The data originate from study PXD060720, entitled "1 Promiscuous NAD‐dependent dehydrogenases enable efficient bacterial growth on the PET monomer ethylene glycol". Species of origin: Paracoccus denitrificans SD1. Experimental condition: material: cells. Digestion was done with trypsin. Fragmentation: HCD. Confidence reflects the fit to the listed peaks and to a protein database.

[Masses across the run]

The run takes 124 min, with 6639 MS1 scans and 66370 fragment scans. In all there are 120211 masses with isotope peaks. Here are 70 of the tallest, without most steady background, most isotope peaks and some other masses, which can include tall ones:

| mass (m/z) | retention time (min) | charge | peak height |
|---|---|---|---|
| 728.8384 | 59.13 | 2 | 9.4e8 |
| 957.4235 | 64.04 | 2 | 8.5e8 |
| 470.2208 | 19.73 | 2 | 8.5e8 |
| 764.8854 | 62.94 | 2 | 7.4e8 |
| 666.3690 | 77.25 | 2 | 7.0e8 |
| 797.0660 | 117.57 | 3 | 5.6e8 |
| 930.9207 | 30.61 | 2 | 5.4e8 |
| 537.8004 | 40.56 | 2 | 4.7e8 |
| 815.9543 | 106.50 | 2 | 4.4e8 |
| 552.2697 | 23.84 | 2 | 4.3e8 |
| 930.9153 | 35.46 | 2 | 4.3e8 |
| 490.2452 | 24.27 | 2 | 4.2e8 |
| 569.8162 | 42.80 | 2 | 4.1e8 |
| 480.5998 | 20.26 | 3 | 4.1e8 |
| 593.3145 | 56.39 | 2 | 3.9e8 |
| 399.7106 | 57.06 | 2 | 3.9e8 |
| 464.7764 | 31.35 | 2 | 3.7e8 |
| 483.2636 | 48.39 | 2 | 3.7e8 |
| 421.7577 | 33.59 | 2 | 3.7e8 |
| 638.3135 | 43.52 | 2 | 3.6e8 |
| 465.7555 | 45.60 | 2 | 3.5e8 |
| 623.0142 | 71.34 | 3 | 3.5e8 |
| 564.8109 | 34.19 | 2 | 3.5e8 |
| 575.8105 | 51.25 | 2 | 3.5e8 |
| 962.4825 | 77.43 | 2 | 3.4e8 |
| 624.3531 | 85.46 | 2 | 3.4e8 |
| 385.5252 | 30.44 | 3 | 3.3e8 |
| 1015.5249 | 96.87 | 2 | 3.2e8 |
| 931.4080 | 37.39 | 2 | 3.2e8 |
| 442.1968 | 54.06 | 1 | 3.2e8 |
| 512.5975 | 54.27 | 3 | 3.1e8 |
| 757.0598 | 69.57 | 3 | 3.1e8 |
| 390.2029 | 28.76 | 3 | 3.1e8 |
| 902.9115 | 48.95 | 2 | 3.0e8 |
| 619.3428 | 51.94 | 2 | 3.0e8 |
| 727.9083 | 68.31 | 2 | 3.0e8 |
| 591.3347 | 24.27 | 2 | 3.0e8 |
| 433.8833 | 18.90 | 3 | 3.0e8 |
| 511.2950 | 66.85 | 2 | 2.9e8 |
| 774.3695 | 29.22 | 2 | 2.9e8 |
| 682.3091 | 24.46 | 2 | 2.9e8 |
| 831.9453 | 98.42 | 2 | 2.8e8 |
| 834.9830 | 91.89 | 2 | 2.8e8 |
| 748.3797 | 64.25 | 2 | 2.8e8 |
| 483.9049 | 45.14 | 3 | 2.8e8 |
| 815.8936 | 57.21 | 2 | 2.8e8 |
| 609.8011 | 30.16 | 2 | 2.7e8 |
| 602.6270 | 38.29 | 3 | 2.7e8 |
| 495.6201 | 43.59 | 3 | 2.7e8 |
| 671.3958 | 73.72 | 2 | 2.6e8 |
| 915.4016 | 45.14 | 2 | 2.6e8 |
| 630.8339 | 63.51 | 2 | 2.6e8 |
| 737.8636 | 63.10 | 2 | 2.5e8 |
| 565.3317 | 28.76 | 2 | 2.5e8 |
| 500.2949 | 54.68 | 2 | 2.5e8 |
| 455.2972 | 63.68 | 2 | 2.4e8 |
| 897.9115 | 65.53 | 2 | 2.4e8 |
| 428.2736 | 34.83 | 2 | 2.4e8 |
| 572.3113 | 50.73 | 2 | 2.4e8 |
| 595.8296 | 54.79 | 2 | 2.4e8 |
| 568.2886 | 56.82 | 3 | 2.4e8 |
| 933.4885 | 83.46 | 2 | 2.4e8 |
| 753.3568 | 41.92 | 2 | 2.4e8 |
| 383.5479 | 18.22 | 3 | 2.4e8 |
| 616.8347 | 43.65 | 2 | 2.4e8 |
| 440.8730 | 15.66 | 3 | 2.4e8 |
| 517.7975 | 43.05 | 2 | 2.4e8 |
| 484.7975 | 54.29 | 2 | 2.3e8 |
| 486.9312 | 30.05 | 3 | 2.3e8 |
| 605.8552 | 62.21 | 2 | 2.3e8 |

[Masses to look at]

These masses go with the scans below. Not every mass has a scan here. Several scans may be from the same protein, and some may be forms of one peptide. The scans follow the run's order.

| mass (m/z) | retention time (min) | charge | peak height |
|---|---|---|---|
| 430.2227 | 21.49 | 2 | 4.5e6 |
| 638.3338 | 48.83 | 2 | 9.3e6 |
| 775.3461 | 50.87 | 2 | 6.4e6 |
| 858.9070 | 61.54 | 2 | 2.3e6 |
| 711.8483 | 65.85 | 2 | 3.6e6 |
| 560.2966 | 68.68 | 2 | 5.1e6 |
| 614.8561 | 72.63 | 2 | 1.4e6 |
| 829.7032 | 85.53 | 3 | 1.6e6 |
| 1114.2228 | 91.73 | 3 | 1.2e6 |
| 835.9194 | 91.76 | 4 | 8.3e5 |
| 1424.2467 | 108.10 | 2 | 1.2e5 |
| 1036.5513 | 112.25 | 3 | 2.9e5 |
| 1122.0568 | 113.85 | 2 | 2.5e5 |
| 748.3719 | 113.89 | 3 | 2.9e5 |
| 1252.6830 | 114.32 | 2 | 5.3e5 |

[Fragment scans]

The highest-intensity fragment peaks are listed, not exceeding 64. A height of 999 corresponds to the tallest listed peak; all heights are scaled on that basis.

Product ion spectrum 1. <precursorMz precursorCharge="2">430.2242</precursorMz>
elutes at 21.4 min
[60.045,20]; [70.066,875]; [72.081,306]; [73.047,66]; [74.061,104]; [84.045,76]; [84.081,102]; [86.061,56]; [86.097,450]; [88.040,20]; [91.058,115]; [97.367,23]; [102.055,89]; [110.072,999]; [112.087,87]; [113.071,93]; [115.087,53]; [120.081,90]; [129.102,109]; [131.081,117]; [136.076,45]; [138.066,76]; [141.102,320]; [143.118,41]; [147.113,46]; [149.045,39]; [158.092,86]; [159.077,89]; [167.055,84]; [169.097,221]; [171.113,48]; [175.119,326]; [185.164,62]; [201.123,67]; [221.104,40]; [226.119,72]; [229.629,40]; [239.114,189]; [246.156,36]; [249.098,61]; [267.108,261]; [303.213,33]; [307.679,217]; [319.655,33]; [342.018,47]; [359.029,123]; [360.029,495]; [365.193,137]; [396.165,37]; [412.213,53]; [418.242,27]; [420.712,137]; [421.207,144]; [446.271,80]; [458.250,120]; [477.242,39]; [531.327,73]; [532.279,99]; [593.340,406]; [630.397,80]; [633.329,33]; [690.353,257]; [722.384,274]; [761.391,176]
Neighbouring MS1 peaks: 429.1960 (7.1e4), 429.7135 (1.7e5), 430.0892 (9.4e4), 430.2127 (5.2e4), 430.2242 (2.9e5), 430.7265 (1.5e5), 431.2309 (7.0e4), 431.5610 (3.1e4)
Peptide candidates:
1) HEFASLR	confident
Identified fragments: 175.119 (y1) | 446.271 (y4) | 593.340 (y5) | 722.384 (y6) | 267.108 (b2) | 158.092 (y1-NH3) | 249.098 (b2-H2O) | 396.165 (b3-H2O) | 239.114 (a2) | 60.045 (imm S) | 84.045 (imm E-H2O) | 86.097 (imm L/I) | 102.055 (imm E) | 110.072 (imm H) | 112.087 (imm R-NH3) | 120.081 (imm F)

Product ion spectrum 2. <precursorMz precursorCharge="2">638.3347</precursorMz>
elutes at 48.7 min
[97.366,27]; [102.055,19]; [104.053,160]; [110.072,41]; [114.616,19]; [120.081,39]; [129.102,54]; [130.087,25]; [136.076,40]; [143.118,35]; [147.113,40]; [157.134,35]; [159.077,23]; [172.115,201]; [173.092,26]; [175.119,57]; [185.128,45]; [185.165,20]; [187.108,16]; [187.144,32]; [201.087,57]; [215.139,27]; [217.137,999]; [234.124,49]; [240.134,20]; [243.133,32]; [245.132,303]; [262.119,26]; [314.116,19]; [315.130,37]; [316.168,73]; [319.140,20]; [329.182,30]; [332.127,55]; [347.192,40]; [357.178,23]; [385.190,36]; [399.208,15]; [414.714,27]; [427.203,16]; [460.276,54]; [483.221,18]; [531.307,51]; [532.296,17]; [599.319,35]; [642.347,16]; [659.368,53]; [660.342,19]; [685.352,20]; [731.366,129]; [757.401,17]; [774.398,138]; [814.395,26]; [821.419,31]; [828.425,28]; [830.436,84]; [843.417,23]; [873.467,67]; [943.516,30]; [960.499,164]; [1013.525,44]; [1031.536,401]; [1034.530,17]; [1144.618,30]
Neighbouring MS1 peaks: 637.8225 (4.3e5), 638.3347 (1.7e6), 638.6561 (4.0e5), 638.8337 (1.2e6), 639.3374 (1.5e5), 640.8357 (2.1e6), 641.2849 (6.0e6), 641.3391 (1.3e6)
Peptide candidates:
1) MIASVDQALEAK	confident
Identified fragments: 147.113 (y1) | 347.192 (y3) | 460.276 (y4) | 659.368 (y6) | 774.398 (y7) | 873.467 (y8) | 960.499 (y9) | 1031.536 (y10) | 1144.618 (y11) | 245.132 (b2) | 316.168 (b3) | 129.102 (y1-H2O) | 130.087 (y1-NH3) | 329.182 (y3-H2O) | 642.347 (y6-NH3) | 1013.525 (y10-H2O) | 385.190 (b4-H2O) | 217.137 (a2) | 157.134 (IA-CO internal) | 159.077 (AS internal) | 185.128 (IA internal) | 187.108 (SV internal) | 215.139 (LE-CO internal) | 243.133 (LE internal) | 315.130 (DQA internal) | 102.055 (imm E) | 104.053 (imm M)
Another precursor seems to contribute: EAMLVAEGEIGR/2 at m/z 637.82, with 175.119 (y1) | 201.087 (b2) | 332.127 (b3) | 731.366 (y7) | 830.436 (y8) | 943.516 (y9)

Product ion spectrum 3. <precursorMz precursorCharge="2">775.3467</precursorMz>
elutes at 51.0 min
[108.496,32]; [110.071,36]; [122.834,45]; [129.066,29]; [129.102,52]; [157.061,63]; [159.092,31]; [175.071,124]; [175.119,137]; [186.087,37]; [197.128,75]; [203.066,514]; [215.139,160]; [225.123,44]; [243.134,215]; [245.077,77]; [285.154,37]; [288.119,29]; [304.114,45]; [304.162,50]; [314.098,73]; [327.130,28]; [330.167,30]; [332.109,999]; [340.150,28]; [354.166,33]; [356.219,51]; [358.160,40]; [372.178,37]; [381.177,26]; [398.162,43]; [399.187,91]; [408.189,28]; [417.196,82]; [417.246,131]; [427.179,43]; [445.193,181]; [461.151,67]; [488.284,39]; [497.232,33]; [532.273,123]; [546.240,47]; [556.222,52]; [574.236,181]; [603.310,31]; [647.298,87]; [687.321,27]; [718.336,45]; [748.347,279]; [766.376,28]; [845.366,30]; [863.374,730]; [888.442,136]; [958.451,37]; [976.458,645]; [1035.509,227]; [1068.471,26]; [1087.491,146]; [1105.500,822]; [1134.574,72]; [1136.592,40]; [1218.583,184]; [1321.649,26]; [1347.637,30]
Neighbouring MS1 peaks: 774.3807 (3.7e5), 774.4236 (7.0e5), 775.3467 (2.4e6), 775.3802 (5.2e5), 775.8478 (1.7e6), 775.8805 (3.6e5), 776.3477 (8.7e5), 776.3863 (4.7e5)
Peptide candidates:
1) SDEIEIDTDDLER	confident
Identified fragments: 175.119 (y1) | 304.162 (y2) | 417.246 (y3) | 532.273 (y4) | 647.298 (y5) | 748.347 (y6) | 863.374 (y7) | 976.458 (y8) | 1105.500 (y9) | 1218.583 (y10) | 1347.637 (y11) | 203.066 (b2) | 332.109 (b3) | 445.193 (b4) | 574.236 (b5) | 687.321 (b6) | 845.366 (y7-H2O) | 958.451 (y8-H2O) | 1087.491 (y9-H2O) | 314.098 (b3-H2O) | 427.179 (b4-H2O) | 556.222 (b5-H2O) | 175.071 (a2) | 304.114 (a3) | 417.196 (a4) | 546.240 (a5) | 215.139 (EI-CO internal) | 225.123 (EI-H2O internal) | 243.134 (EI internal) | 245.077 (DE internal) | 330.167 (IDT internal) | 340.150 (DEI-H2O internal) | 354.166 (EIE-H2O internal) | 356.219 (IEI internal) | 358.160 (DEI internal) | 372.178 (EIE internal)

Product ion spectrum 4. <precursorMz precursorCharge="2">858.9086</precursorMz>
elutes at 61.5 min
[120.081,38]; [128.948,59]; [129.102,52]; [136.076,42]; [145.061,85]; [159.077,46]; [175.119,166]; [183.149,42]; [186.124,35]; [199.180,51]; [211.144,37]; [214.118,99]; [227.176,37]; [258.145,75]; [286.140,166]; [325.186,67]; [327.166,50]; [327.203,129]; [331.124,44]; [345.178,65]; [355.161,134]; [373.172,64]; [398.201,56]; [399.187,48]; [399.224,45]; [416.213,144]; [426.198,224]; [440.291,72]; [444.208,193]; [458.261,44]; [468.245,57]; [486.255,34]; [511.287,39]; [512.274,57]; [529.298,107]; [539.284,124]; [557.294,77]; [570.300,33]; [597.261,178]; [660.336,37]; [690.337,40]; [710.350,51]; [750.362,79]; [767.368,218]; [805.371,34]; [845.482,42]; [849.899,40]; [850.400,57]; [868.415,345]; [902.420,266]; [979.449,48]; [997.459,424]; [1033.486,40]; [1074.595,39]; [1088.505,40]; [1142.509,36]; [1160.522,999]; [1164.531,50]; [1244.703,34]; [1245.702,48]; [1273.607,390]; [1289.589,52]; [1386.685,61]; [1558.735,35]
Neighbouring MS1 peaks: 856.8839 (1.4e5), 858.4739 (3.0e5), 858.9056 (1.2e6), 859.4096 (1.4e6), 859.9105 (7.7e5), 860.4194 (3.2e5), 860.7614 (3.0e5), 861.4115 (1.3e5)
Peptide candidates: none found

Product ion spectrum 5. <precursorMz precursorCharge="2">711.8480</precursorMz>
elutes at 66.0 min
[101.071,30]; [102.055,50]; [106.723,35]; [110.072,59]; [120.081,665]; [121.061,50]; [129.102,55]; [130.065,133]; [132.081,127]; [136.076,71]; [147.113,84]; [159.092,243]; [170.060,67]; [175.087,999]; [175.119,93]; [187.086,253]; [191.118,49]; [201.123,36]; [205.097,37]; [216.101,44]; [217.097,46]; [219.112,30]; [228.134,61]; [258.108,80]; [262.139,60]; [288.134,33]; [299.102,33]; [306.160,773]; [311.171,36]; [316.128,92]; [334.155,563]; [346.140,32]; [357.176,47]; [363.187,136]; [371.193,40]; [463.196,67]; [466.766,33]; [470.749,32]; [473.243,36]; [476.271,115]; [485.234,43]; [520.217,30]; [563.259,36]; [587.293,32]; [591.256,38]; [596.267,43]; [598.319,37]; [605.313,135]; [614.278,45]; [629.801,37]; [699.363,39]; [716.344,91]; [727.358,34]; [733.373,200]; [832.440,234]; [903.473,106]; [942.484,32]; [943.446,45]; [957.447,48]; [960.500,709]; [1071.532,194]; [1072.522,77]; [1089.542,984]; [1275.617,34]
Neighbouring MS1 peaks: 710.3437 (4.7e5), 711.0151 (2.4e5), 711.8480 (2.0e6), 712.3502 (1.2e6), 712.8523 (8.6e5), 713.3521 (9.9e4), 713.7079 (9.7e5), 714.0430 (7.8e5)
Peptide candidates:
1) FWEGAVQELTDK	confident
Identified fragments: 147.113 (y1) | 262.139 (y2) | 363.187 (y3) | 476.271 (y4) | 605.313 (y5) | 733.373 (y6) | 832.440 (y7) | 903.473 (y8) | 960.500 (y9) | 1089.542 (y10) | 1275.617 (y11) | 334.155 (b2) | 463.196 (b3) | 520.217 (b4) | 591.256 (b5) | 129.102 (y1-H2O) | 716.344 (y6-NH3) | 942.484 (y9-H2O) | 1071.532 (y10-H2O) | 1072.522 (y10-NH3) | 629.801 (y11-NH3++) | 306.160 (a2) | 563.259 (a5) | 228.134 (VQ internal) | 258.108 (QE internal) | 288.134 (WE-CO internal) | 316.128 (WE internal) | 357.176 (VQE internal) | 371.193 (QEL internal) | 101.071 (imm Q) | 102.055 (imm E) | 120.081 (imm F) | 159.092 (imm W)

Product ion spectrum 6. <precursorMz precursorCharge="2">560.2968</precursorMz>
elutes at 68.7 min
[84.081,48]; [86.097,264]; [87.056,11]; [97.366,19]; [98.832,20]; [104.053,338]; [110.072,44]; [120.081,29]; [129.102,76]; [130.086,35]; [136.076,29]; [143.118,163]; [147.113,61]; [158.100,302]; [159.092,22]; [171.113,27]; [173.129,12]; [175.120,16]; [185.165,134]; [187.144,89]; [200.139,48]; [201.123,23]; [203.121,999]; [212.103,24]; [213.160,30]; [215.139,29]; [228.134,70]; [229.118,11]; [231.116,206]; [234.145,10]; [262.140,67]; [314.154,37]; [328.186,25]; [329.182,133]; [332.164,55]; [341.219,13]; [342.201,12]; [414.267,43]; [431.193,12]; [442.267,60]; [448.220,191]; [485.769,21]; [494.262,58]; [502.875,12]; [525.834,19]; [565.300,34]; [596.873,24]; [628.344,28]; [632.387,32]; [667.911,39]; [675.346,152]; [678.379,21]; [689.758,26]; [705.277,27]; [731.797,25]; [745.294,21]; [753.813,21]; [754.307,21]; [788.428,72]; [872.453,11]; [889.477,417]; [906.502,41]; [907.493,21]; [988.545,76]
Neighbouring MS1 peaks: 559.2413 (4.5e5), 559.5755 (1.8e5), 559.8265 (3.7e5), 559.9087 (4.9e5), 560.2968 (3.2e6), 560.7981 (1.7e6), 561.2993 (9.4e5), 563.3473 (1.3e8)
Peptide candidates:
1) MVTINIWDK	confident
Identified fragments: 147.113 (y1) | 262.140 (y2) | 448.220 (y3) | 675.346 (y5) | 788.428 (y6) | 889.477 (y7) | 988.545 (y8) | 231.116 (b2) | 332.164 (b3) | 129.102 (y1-H2O) | 130.086 (y1-NH3) | 431.193 (y3-NH3) | 872.453 (y7-NH3) | 485.769 (y8-H2O++) | 314.154 (b3-H2O) | 203.121 (a2) | 173.129 (VT-CO internal) | 187.144 (TI-CO internal) | 200.139 (IN-CO internal) | 201.123 (VT internal) | 215.139 (TI internal) | 228.134 (IN internal) | 329.182 (TIN internal) | 341.219 (INI internal) | 442.267 (TINI internal) | 84.081 (imm K-NH3) | 86.097 (imm L/I) | 87.056 (imm N) | 104.053 (imm M) | 159.092 (imm W)
Another precursor seems to contribute: VIDLLAPYSK/2 at m/z 559.83, with 213.160 (b2) | 234.145 (y2) | 328.186 (b3) | 494.262 (y4) | 565.300 (y5) | 678.379 (y6)

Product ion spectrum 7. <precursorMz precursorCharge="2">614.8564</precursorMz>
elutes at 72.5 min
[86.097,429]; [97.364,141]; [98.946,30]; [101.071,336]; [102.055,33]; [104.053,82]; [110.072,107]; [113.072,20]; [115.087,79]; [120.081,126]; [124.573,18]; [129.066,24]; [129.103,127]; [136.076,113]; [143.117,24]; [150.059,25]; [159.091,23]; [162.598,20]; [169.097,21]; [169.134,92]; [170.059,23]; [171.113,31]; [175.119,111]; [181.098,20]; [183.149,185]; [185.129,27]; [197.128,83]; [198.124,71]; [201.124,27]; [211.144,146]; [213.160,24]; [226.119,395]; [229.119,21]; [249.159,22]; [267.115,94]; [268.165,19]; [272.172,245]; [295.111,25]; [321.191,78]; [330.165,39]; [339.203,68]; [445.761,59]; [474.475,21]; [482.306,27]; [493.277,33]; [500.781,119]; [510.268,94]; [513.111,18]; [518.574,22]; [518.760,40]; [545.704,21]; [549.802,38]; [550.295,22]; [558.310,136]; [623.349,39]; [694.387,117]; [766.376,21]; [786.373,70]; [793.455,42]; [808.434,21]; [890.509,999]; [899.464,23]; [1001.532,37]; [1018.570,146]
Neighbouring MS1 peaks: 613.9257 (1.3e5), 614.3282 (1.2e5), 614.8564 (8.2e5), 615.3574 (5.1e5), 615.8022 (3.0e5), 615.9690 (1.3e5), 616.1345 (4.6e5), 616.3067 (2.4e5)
Peptide candidates:
1) LPQPVALFSTR	confident
Identified fragments: 175.119 (y1) | 510.268 (y4) | 623.349 (y5) | 694.387 (y6) | 793.455 (y7) | 890.509 (y8) | 445.761 (y8++) | 1018.570 (y9) | 558.310 (y10++) | 211.144 (b2) | 339.203 (b3) | 1001.532 (y9-NH3) | 500.781 (y9-H2O++) | 549.802 (y10-NH3++) | 321.191 (b3-H2O) | 183.149 (a2) | 143.117 (VA-CO internal) | 169.134 (PV-CO internal) | 171.113 (VA internal) | 185.129 (AL internal) | 197.128 (PV internal) | 198.124 (PQ-CO internal) | 226.119 (PQ internal) | 268.165 (PVA internal) | 493.277 (PQPVA internal) | 86.097 (imm L/I) | 101.071 (imm Q) | 120.081 (imm F)

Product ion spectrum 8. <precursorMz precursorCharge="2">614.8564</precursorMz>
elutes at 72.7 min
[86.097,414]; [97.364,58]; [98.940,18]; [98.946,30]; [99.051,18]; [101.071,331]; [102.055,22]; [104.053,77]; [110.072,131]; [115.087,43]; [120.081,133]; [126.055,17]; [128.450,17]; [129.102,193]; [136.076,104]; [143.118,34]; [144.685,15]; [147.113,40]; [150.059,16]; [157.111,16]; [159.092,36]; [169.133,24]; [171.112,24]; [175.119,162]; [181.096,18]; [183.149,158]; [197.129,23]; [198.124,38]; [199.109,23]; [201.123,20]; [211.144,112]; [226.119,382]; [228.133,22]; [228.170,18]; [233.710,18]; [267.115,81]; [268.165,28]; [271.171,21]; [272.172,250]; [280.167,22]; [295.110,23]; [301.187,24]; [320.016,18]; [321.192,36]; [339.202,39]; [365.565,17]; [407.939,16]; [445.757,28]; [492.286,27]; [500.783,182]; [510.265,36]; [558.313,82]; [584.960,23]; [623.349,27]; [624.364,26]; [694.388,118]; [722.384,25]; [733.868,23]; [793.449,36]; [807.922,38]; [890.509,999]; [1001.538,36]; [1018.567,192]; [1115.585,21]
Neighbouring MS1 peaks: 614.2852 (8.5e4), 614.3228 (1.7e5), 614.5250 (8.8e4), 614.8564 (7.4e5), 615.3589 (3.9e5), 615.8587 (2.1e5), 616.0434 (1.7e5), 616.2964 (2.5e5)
Same precursor as scan 7 and at about the same time. The peaks in common include that scan's y4, y5, y6, y7, y8, y8++, y9 and y10++.
Peptide candidates:
1) LPQPVALFSTR	confident
Identified fragments: 175.119 (y1) | 510.265 (y4) | 623.349 (y5) | 694.388 (y6) | 793.449 (y7) | 890.509 (y8) | 445.757 (y8++) | 1018.567 (y9) | 558.313 (y10++) | 211.144 (b2) | 339.202 (b3) | 1001.538 (y9-NH3) | 500.783 (y9-H2O++) | 321.192 (b3-H2O) | 183.149 (a2) | 143.118 (VA-CO internal) | 169.133 (PV-CO internal) | 171.112 (VA internal) | 197.129 (PV internal) | 198.124 (PQ-CO internal) | 226.119 (PQ internal) | 268.165 (PVA internal) | 86.097 (imm L/I) | 101.071 (imm Q) | 120.081 (imm F)

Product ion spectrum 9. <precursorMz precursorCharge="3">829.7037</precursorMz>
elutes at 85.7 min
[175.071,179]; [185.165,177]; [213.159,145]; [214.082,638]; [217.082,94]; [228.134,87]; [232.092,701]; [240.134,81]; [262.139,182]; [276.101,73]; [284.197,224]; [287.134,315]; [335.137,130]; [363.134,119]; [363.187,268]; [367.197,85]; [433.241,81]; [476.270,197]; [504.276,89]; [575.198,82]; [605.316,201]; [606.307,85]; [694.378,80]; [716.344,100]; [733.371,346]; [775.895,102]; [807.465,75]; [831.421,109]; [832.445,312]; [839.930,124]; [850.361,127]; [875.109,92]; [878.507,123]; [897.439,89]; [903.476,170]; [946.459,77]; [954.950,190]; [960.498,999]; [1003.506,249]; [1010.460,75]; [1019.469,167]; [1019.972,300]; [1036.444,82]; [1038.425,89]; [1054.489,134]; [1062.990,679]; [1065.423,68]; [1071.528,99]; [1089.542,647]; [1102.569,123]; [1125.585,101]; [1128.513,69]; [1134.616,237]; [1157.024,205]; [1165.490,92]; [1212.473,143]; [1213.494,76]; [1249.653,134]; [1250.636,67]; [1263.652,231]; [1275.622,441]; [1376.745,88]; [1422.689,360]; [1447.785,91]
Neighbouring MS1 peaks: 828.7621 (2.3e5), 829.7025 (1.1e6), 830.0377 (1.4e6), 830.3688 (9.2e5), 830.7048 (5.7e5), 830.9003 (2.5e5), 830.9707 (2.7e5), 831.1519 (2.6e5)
Against scan 5, the neutral mass is about 1064.41 Da heavier. Shared peaks include that scan's y4, y5, y6, y7, y8, y9, y10 and y11.
Peptide candidates:
1) SSGMSEDDQKFWEGAVQELTDK	confident
Identified fragments: 262.139 (y2) | 363.187 (y3) | 476.270 (y4) | 605.316 (y5) | 733.371 (y6) | 832.445 (y7) | 903.476 (y8) | 960.498 (y9) | 1089.542 (y10) | 1275.622 (y11) | 1422.689 (y12) | 775.895 (y13++) | 839.930 (y14++) | 897.439 (y15++) | 954.950 (y16++) | 1019.469 (y17++) | 1062.990 (y18++) | 1128.513 (y19++) | 1157.024 (y20++) | 175.071 (b2) | 232.092 (b3) | 363.134 (b4) | 1065.423 (b10) | 1212.473 (b11) | 716.344 (y6-NH3) | 1071.528 (y10-H2O) | 831.421 (y14-NH3++) | 1010.460 (y17-H2O++) | 214.082 (b3-H2O) | 335.137 (a4) | 217.082 (SE internal) | 228.134 (VQ internal) | 276.101 (SGM internal) | 1019.972 (y17++ isotope)
Another precursor seems to contribute: VIAIEAGQAIIDVGYK/2 at m/z 830.47, with 213.159 (b2) | 284.197 (b3) | 367.197 (y3) | 694.378 (y6) | 807.465 (y7) | 1134.616 (y11) | 1263.652 (y12) | 1376.745 (y13) | 1447.785 (y14)

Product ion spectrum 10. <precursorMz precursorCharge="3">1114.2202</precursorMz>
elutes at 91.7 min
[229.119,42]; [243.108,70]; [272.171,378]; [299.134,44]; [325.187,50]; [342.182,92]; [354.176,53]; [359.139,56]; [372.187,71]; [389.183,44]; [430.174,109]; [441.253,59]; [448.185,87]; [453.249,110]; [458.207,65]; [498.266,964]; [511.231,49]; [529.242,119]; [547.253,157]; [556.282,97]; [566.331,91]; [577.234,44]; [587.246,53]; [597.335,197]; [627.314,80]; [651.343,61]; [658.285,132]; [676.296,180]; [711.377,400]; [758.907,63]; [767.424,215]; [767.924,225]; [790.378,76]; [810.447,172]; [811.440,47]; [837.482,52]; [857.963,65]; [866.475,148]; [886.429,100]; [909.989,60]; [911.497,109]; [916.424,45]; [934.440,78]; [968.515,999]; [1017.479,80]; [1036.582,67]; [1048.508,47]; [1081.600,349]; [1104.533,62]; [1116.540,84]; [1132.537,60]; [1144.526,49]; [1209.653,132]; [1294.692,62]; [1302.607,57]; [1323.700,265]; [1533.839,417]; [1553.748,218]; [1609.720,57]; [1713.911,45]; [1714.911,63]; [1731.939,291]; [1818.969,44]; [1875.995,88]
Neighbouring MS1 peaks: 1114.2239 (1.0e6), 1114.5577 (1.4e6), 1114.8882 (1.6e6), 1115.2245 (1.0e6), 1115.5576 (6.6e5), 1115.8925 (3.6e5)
Peptide candidates:
1) ASASMVEPIMVDAYGSPTPINQIGTVNVPEPR	confident
Identified fragments: 272.171 (y2) | 498.266 (y4) | 597.335 (y5) | 711.377 (y6) | 810.447 (y7) | 911.497 (y8) | 968.515 (y9) | 1081.600 (y10) | 1209.653 (y11) | 1323.700 (y12) | 1533.839 (y14) | 767.424 (y14++) | 1731.939 (y16) | 866.475 (y16++) | 1818.969 (y17) | 909.989 (y17++) | 1875.995 (y18) | 448.185 (b5) | 547.253 (b6) | 676.296 (b7) | 886.429 (b9) | 1017.479 (b10) | 1116.540 (b11) | 1302.607 (b13) | 1609.720 (b16) | 758.907 (y14-NH3++) | 1714.911 (y16-NH3) | 857.963 (y16-NH3++) | 299.134 (b4-H2O) | 430.174 (b5-H2O) | 529.242 (b6-H2O) | 658.285 (b7-H2O) | 229.119 (VE internal) | 243.108 (NQ internal) | 325.187 (PIN internal) | 342.182 (PIM internal) | 372.187 (GTVN internal) | 389.183 (ASMV internal) | 441.253 (PIMV internal) | 453.249 (PINQ internal) | 556.282 (PIMVD internal) | 566.331 (PINQI internal) | 627.314 (PIMVDA internal) | 651.343 (PTPINQ internal) | 767.924 (y14++ isotope)

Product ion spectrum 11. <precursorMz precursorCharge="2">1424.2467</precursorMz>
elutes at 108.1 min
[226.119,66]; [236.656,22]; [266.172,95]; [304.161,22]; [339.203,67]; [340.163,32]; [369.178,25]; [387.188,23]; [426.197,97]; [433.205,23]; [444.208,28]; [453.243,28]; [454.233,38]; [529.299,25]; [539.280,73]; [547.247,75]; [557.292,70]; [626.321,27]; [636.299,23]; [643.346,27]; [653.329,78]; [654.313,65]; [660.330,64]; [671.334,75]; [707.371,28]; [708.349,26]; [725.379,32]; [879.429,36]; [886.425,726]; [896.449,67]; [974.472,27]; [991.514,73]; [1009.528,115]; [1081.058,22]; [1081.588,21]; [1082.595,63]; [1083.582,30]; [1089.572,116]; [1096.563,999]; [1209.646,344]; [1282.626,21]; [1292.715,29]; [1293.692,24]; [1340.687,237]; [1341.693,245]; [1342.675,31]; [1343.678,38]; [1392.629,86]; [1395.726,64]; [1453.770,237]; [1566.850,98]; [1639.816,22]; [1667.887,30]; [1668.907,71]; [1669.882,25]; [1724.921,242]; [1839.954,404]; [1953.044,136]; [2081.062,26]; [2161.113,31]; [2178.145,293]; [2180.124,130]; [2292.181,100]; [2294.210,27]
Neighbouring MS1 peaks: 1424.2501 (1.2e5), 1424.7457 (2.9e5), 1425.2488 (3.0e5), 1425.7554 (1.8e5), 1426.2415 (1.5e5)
Peptide candidates:
1) ESGLGINPQLNGTIIMLPIPELNEER	confident
Identified fragments: 304.161 (y2) | 433.205 (y3) | 547.247 (y4) | 660.330 (y5) | 886.425 (y7) | 1096.563 (y9) | 1209.646 (y10) | 1340.687 (y11) | 1453.770 (y12) | 1566.850 (y13) | 1667.887 (y14) | 1724.921 (y15) | 387.188 (b4) | 444.208 (b5) | 557.292 (b6) | 671.334 (b7) | 896.449 (b9) | 1009.528 (b10) | 369.178 (b4-H2O) | 426.197 (b5-H2O) | 539.280 (b6-H2O) | 653.329 (b7-H2O) | 654.313 (b7-NH3) | 991.514 (b10-H2O) | 529.299 (a6) | 226.119 (PQ internal) | 339.203 (PQL internal) | 340.163 (NPQ internal) | 453.243 (INPQ internal) | 454.233 (PELN internal) | 1341.693 (y11 isotope)

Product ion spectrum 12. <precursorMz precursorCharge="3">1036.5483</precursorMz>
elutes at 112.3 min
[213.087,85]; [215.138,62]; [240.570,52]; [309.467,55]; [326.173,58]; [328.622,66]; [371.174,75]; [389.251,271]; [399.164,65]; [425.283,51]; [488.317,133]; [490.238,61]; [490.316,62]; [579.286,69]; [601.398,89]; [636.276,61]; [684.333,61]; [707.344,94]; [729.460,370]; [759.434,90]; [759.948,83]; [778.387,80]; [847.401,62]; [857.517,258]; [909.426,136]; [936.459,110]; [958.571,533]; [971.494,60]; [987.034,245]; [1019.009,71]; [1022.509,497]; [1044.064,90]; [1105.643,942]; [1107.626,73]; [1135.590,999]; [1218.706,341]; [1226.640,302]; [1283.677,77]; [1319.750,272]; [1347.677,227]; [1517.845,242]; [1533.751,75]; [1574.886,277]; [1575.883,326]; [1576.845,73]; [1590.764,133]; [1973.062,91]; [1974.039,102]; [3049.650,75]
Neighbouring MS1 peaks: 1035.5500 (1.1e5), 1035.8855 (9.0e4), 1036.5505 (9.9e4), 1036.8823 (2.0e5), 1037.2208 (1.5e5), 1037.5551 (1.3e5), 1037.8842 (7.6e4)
Peptide candidates:
1) GEAALHQAMLLPDWGPTTLFTQGALVLTR	confident
Identified fragments: 389.251 (y3) | 488.317 (y4) | 601.398 (y5) | 729.460 (y7) | 857.517 (y8) | 958.571 (y9) | 1105.643 (y10) | 1218.706 (y11) | 1319.750 (y12) | 1517.845 (y14) | 759.434 (y14++) | 1574.886 (y15) | 1973.062 (y18) | 987.034 (y18++) | 579.286 (b6) | 707.344 (b7) | 778.387 (b8) | 909.426 (b9) | 1022.509 (b10) | 1135.590 (b11) | 1347.677 (b13) | 1533.751 (b14) | 1590.764 (b15) | 936.459 (b18-H2O++) | 213.087 (PD internal) | 215.138 (TL internal) | 326.173 (LPD internal) | 399.164 (PDW internal) | 1575.883 (y15 isotope)

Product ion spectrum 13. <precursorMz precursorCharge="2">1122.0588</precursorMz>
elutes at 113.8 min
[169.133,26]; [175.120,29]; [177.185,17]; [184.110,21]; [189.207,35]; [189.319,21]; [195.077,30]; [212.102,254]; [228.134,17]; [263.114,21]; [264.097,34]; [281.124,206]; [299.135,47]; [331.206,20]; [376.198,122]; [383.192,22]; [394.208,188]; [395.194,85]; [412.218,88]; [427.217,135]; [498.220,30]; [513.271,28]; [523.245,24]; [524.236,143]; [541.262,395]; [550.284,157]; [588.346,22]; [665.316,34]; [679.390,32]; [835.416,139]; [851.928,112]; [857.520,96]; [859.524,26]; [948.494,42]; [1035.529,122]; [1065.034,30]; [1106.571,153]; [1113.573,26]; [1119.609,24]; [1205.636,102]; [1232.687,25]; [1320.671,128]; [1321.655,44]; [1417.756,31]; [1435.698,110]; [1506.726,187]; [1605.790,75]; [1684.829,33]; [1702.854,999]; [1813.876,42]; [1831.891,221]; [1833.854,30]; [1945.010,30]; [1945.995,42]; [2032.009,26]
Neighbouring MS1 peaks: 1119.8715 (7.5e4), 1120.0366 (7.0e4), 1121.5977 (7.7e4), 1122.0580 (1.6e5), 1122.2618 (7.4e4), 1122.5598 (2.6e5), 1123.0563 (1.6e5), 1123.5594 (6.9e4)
Peptide candidates:
1) NPSLEPVADDVASLGLDLMMR	confident
Identified fragments: 175.120 (y1) | 550.284 (y4) | 665.316 (y5) | 835.416 (y7) | 948.494 (y8) | 1035.529 (y9) | 1106.571 (y10) | 1205.636 (y11) | 1320.671 (y12) | 1435.698 (y13) | 1506.726 (y14) | 1605.790 (y15) | 1702.854 (y16) | 851.928 (y16++) | 1831.891 (y17) | 2032.009 (y19) | 1065.034 (y20++) | 212.102 (b2) | 299.135 (b3) | 412.218 (b4) | 541.262 (b5) | 1684.829 (y16-H2O) | 1813.876 (y17-H2O) | 195.077 (b2-NH3) | 281.124 (b3-H2O) | 394.208 (b4-H2O) | 395.194 (b4-NH3) | 523.245 (b5-H2O) | 524.236 (b5-NH3) | 184.110 (a2) | 513.271 (a5) | 383.192 (PVAD internal) | 427.217 (PSLE internal) | 498.220 (PVADD internal)

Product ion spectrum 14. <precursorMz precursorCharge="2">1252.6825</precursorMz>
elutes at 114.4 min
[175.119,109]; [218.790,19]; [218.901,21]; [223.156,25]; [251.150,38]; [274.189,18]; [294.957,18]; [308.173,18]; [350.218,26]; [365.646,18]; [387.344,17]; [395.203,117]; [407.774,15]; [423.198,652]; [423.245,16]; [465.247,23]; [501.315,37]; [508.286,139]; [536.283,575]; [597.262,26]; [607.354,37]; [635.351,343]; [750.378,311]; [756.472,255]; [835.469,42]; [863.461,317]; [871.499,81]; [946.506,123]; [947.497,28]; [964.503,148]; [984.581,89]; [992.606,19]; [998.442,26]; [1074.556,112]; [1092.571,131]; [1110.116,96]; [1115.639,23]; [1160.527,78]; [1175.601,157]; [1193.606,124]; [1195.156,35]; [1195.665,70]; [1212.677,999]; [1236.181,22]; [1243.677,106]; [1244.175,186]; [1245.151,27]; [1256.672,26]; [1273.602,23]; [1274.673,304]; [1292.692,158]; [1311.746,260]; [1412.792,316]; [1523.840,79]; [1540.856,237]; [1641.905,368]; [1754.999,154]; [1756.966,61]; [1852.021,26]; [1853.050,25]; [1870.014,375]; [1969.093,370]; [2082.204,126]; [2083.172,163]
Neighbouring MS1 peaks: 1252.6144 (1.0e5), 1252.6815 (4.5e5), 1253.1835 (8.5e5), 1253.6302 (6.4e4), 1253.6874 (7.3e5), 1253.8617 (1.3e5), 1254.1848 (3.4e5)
Peptide candidates: no peptide assigned

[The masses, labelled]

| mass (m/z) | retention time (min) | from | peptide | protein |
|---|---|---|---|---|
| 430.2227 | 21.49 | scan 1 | HEFASLR | frr |
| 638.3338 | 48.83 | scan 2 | MIASVDQALEAK | frr |
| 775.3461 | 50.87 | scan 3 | SDEIEIDTDDLER | frr |
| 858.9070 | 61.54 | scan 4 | unknown | - |
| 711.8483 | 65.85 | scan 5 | FWEGAVQELTDK | frr |
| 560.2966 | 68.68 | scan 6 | MVTINIWDK | frr |
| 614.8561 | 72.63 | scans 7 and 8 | LPQPVALFSTR | fdhE |
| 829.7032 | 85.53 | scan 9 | SSGMSEDDQKFWEGAVQELTDK | frr |
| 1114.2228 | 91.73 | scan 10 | ASASMVEPIMVDAYGSPTPINQIGTVNVPEPR | frr |
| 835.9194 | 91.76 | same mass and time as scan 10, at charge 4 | ASASMVEPIMVDAYGSPTPINQIGTVNVPEPR | frr |
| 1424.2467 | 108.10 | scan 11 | ESGLGINPQLNGTIIMLPIPELNEER | frr |
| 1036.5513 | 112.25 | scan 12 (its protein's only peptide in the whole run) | GEAALHQAMLLPDWGPTTLFTQGALVLTR | Thioredoxin reductase (A1B1Y0) (rests on one peptide) |
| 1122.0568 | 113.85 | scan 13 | NPSLEPVADDVASLGLDLMMR | fdhE |
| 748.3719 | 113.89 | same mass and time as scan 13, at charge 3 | NPSLEPVADDVASLGLDLMMR | fdhE |
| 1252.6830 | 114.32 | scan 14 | unknown | - |

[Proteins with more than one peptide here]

- Scans 1, 2, 3, 5, 6, 9, 10 and 11: 8 peptides of Ribosome-recycling factor (frr, A1B966). These scans cover residues 2-14, 25-31, 35-75, 87-112 and 147-180 of its 187 residues.
- Scans 7, 8 and 13: 2 peptides of Protein FdhE homolog (fdhE, A1B5W6). These scans cover residues 23-33 and 266-286 of its 302 residues.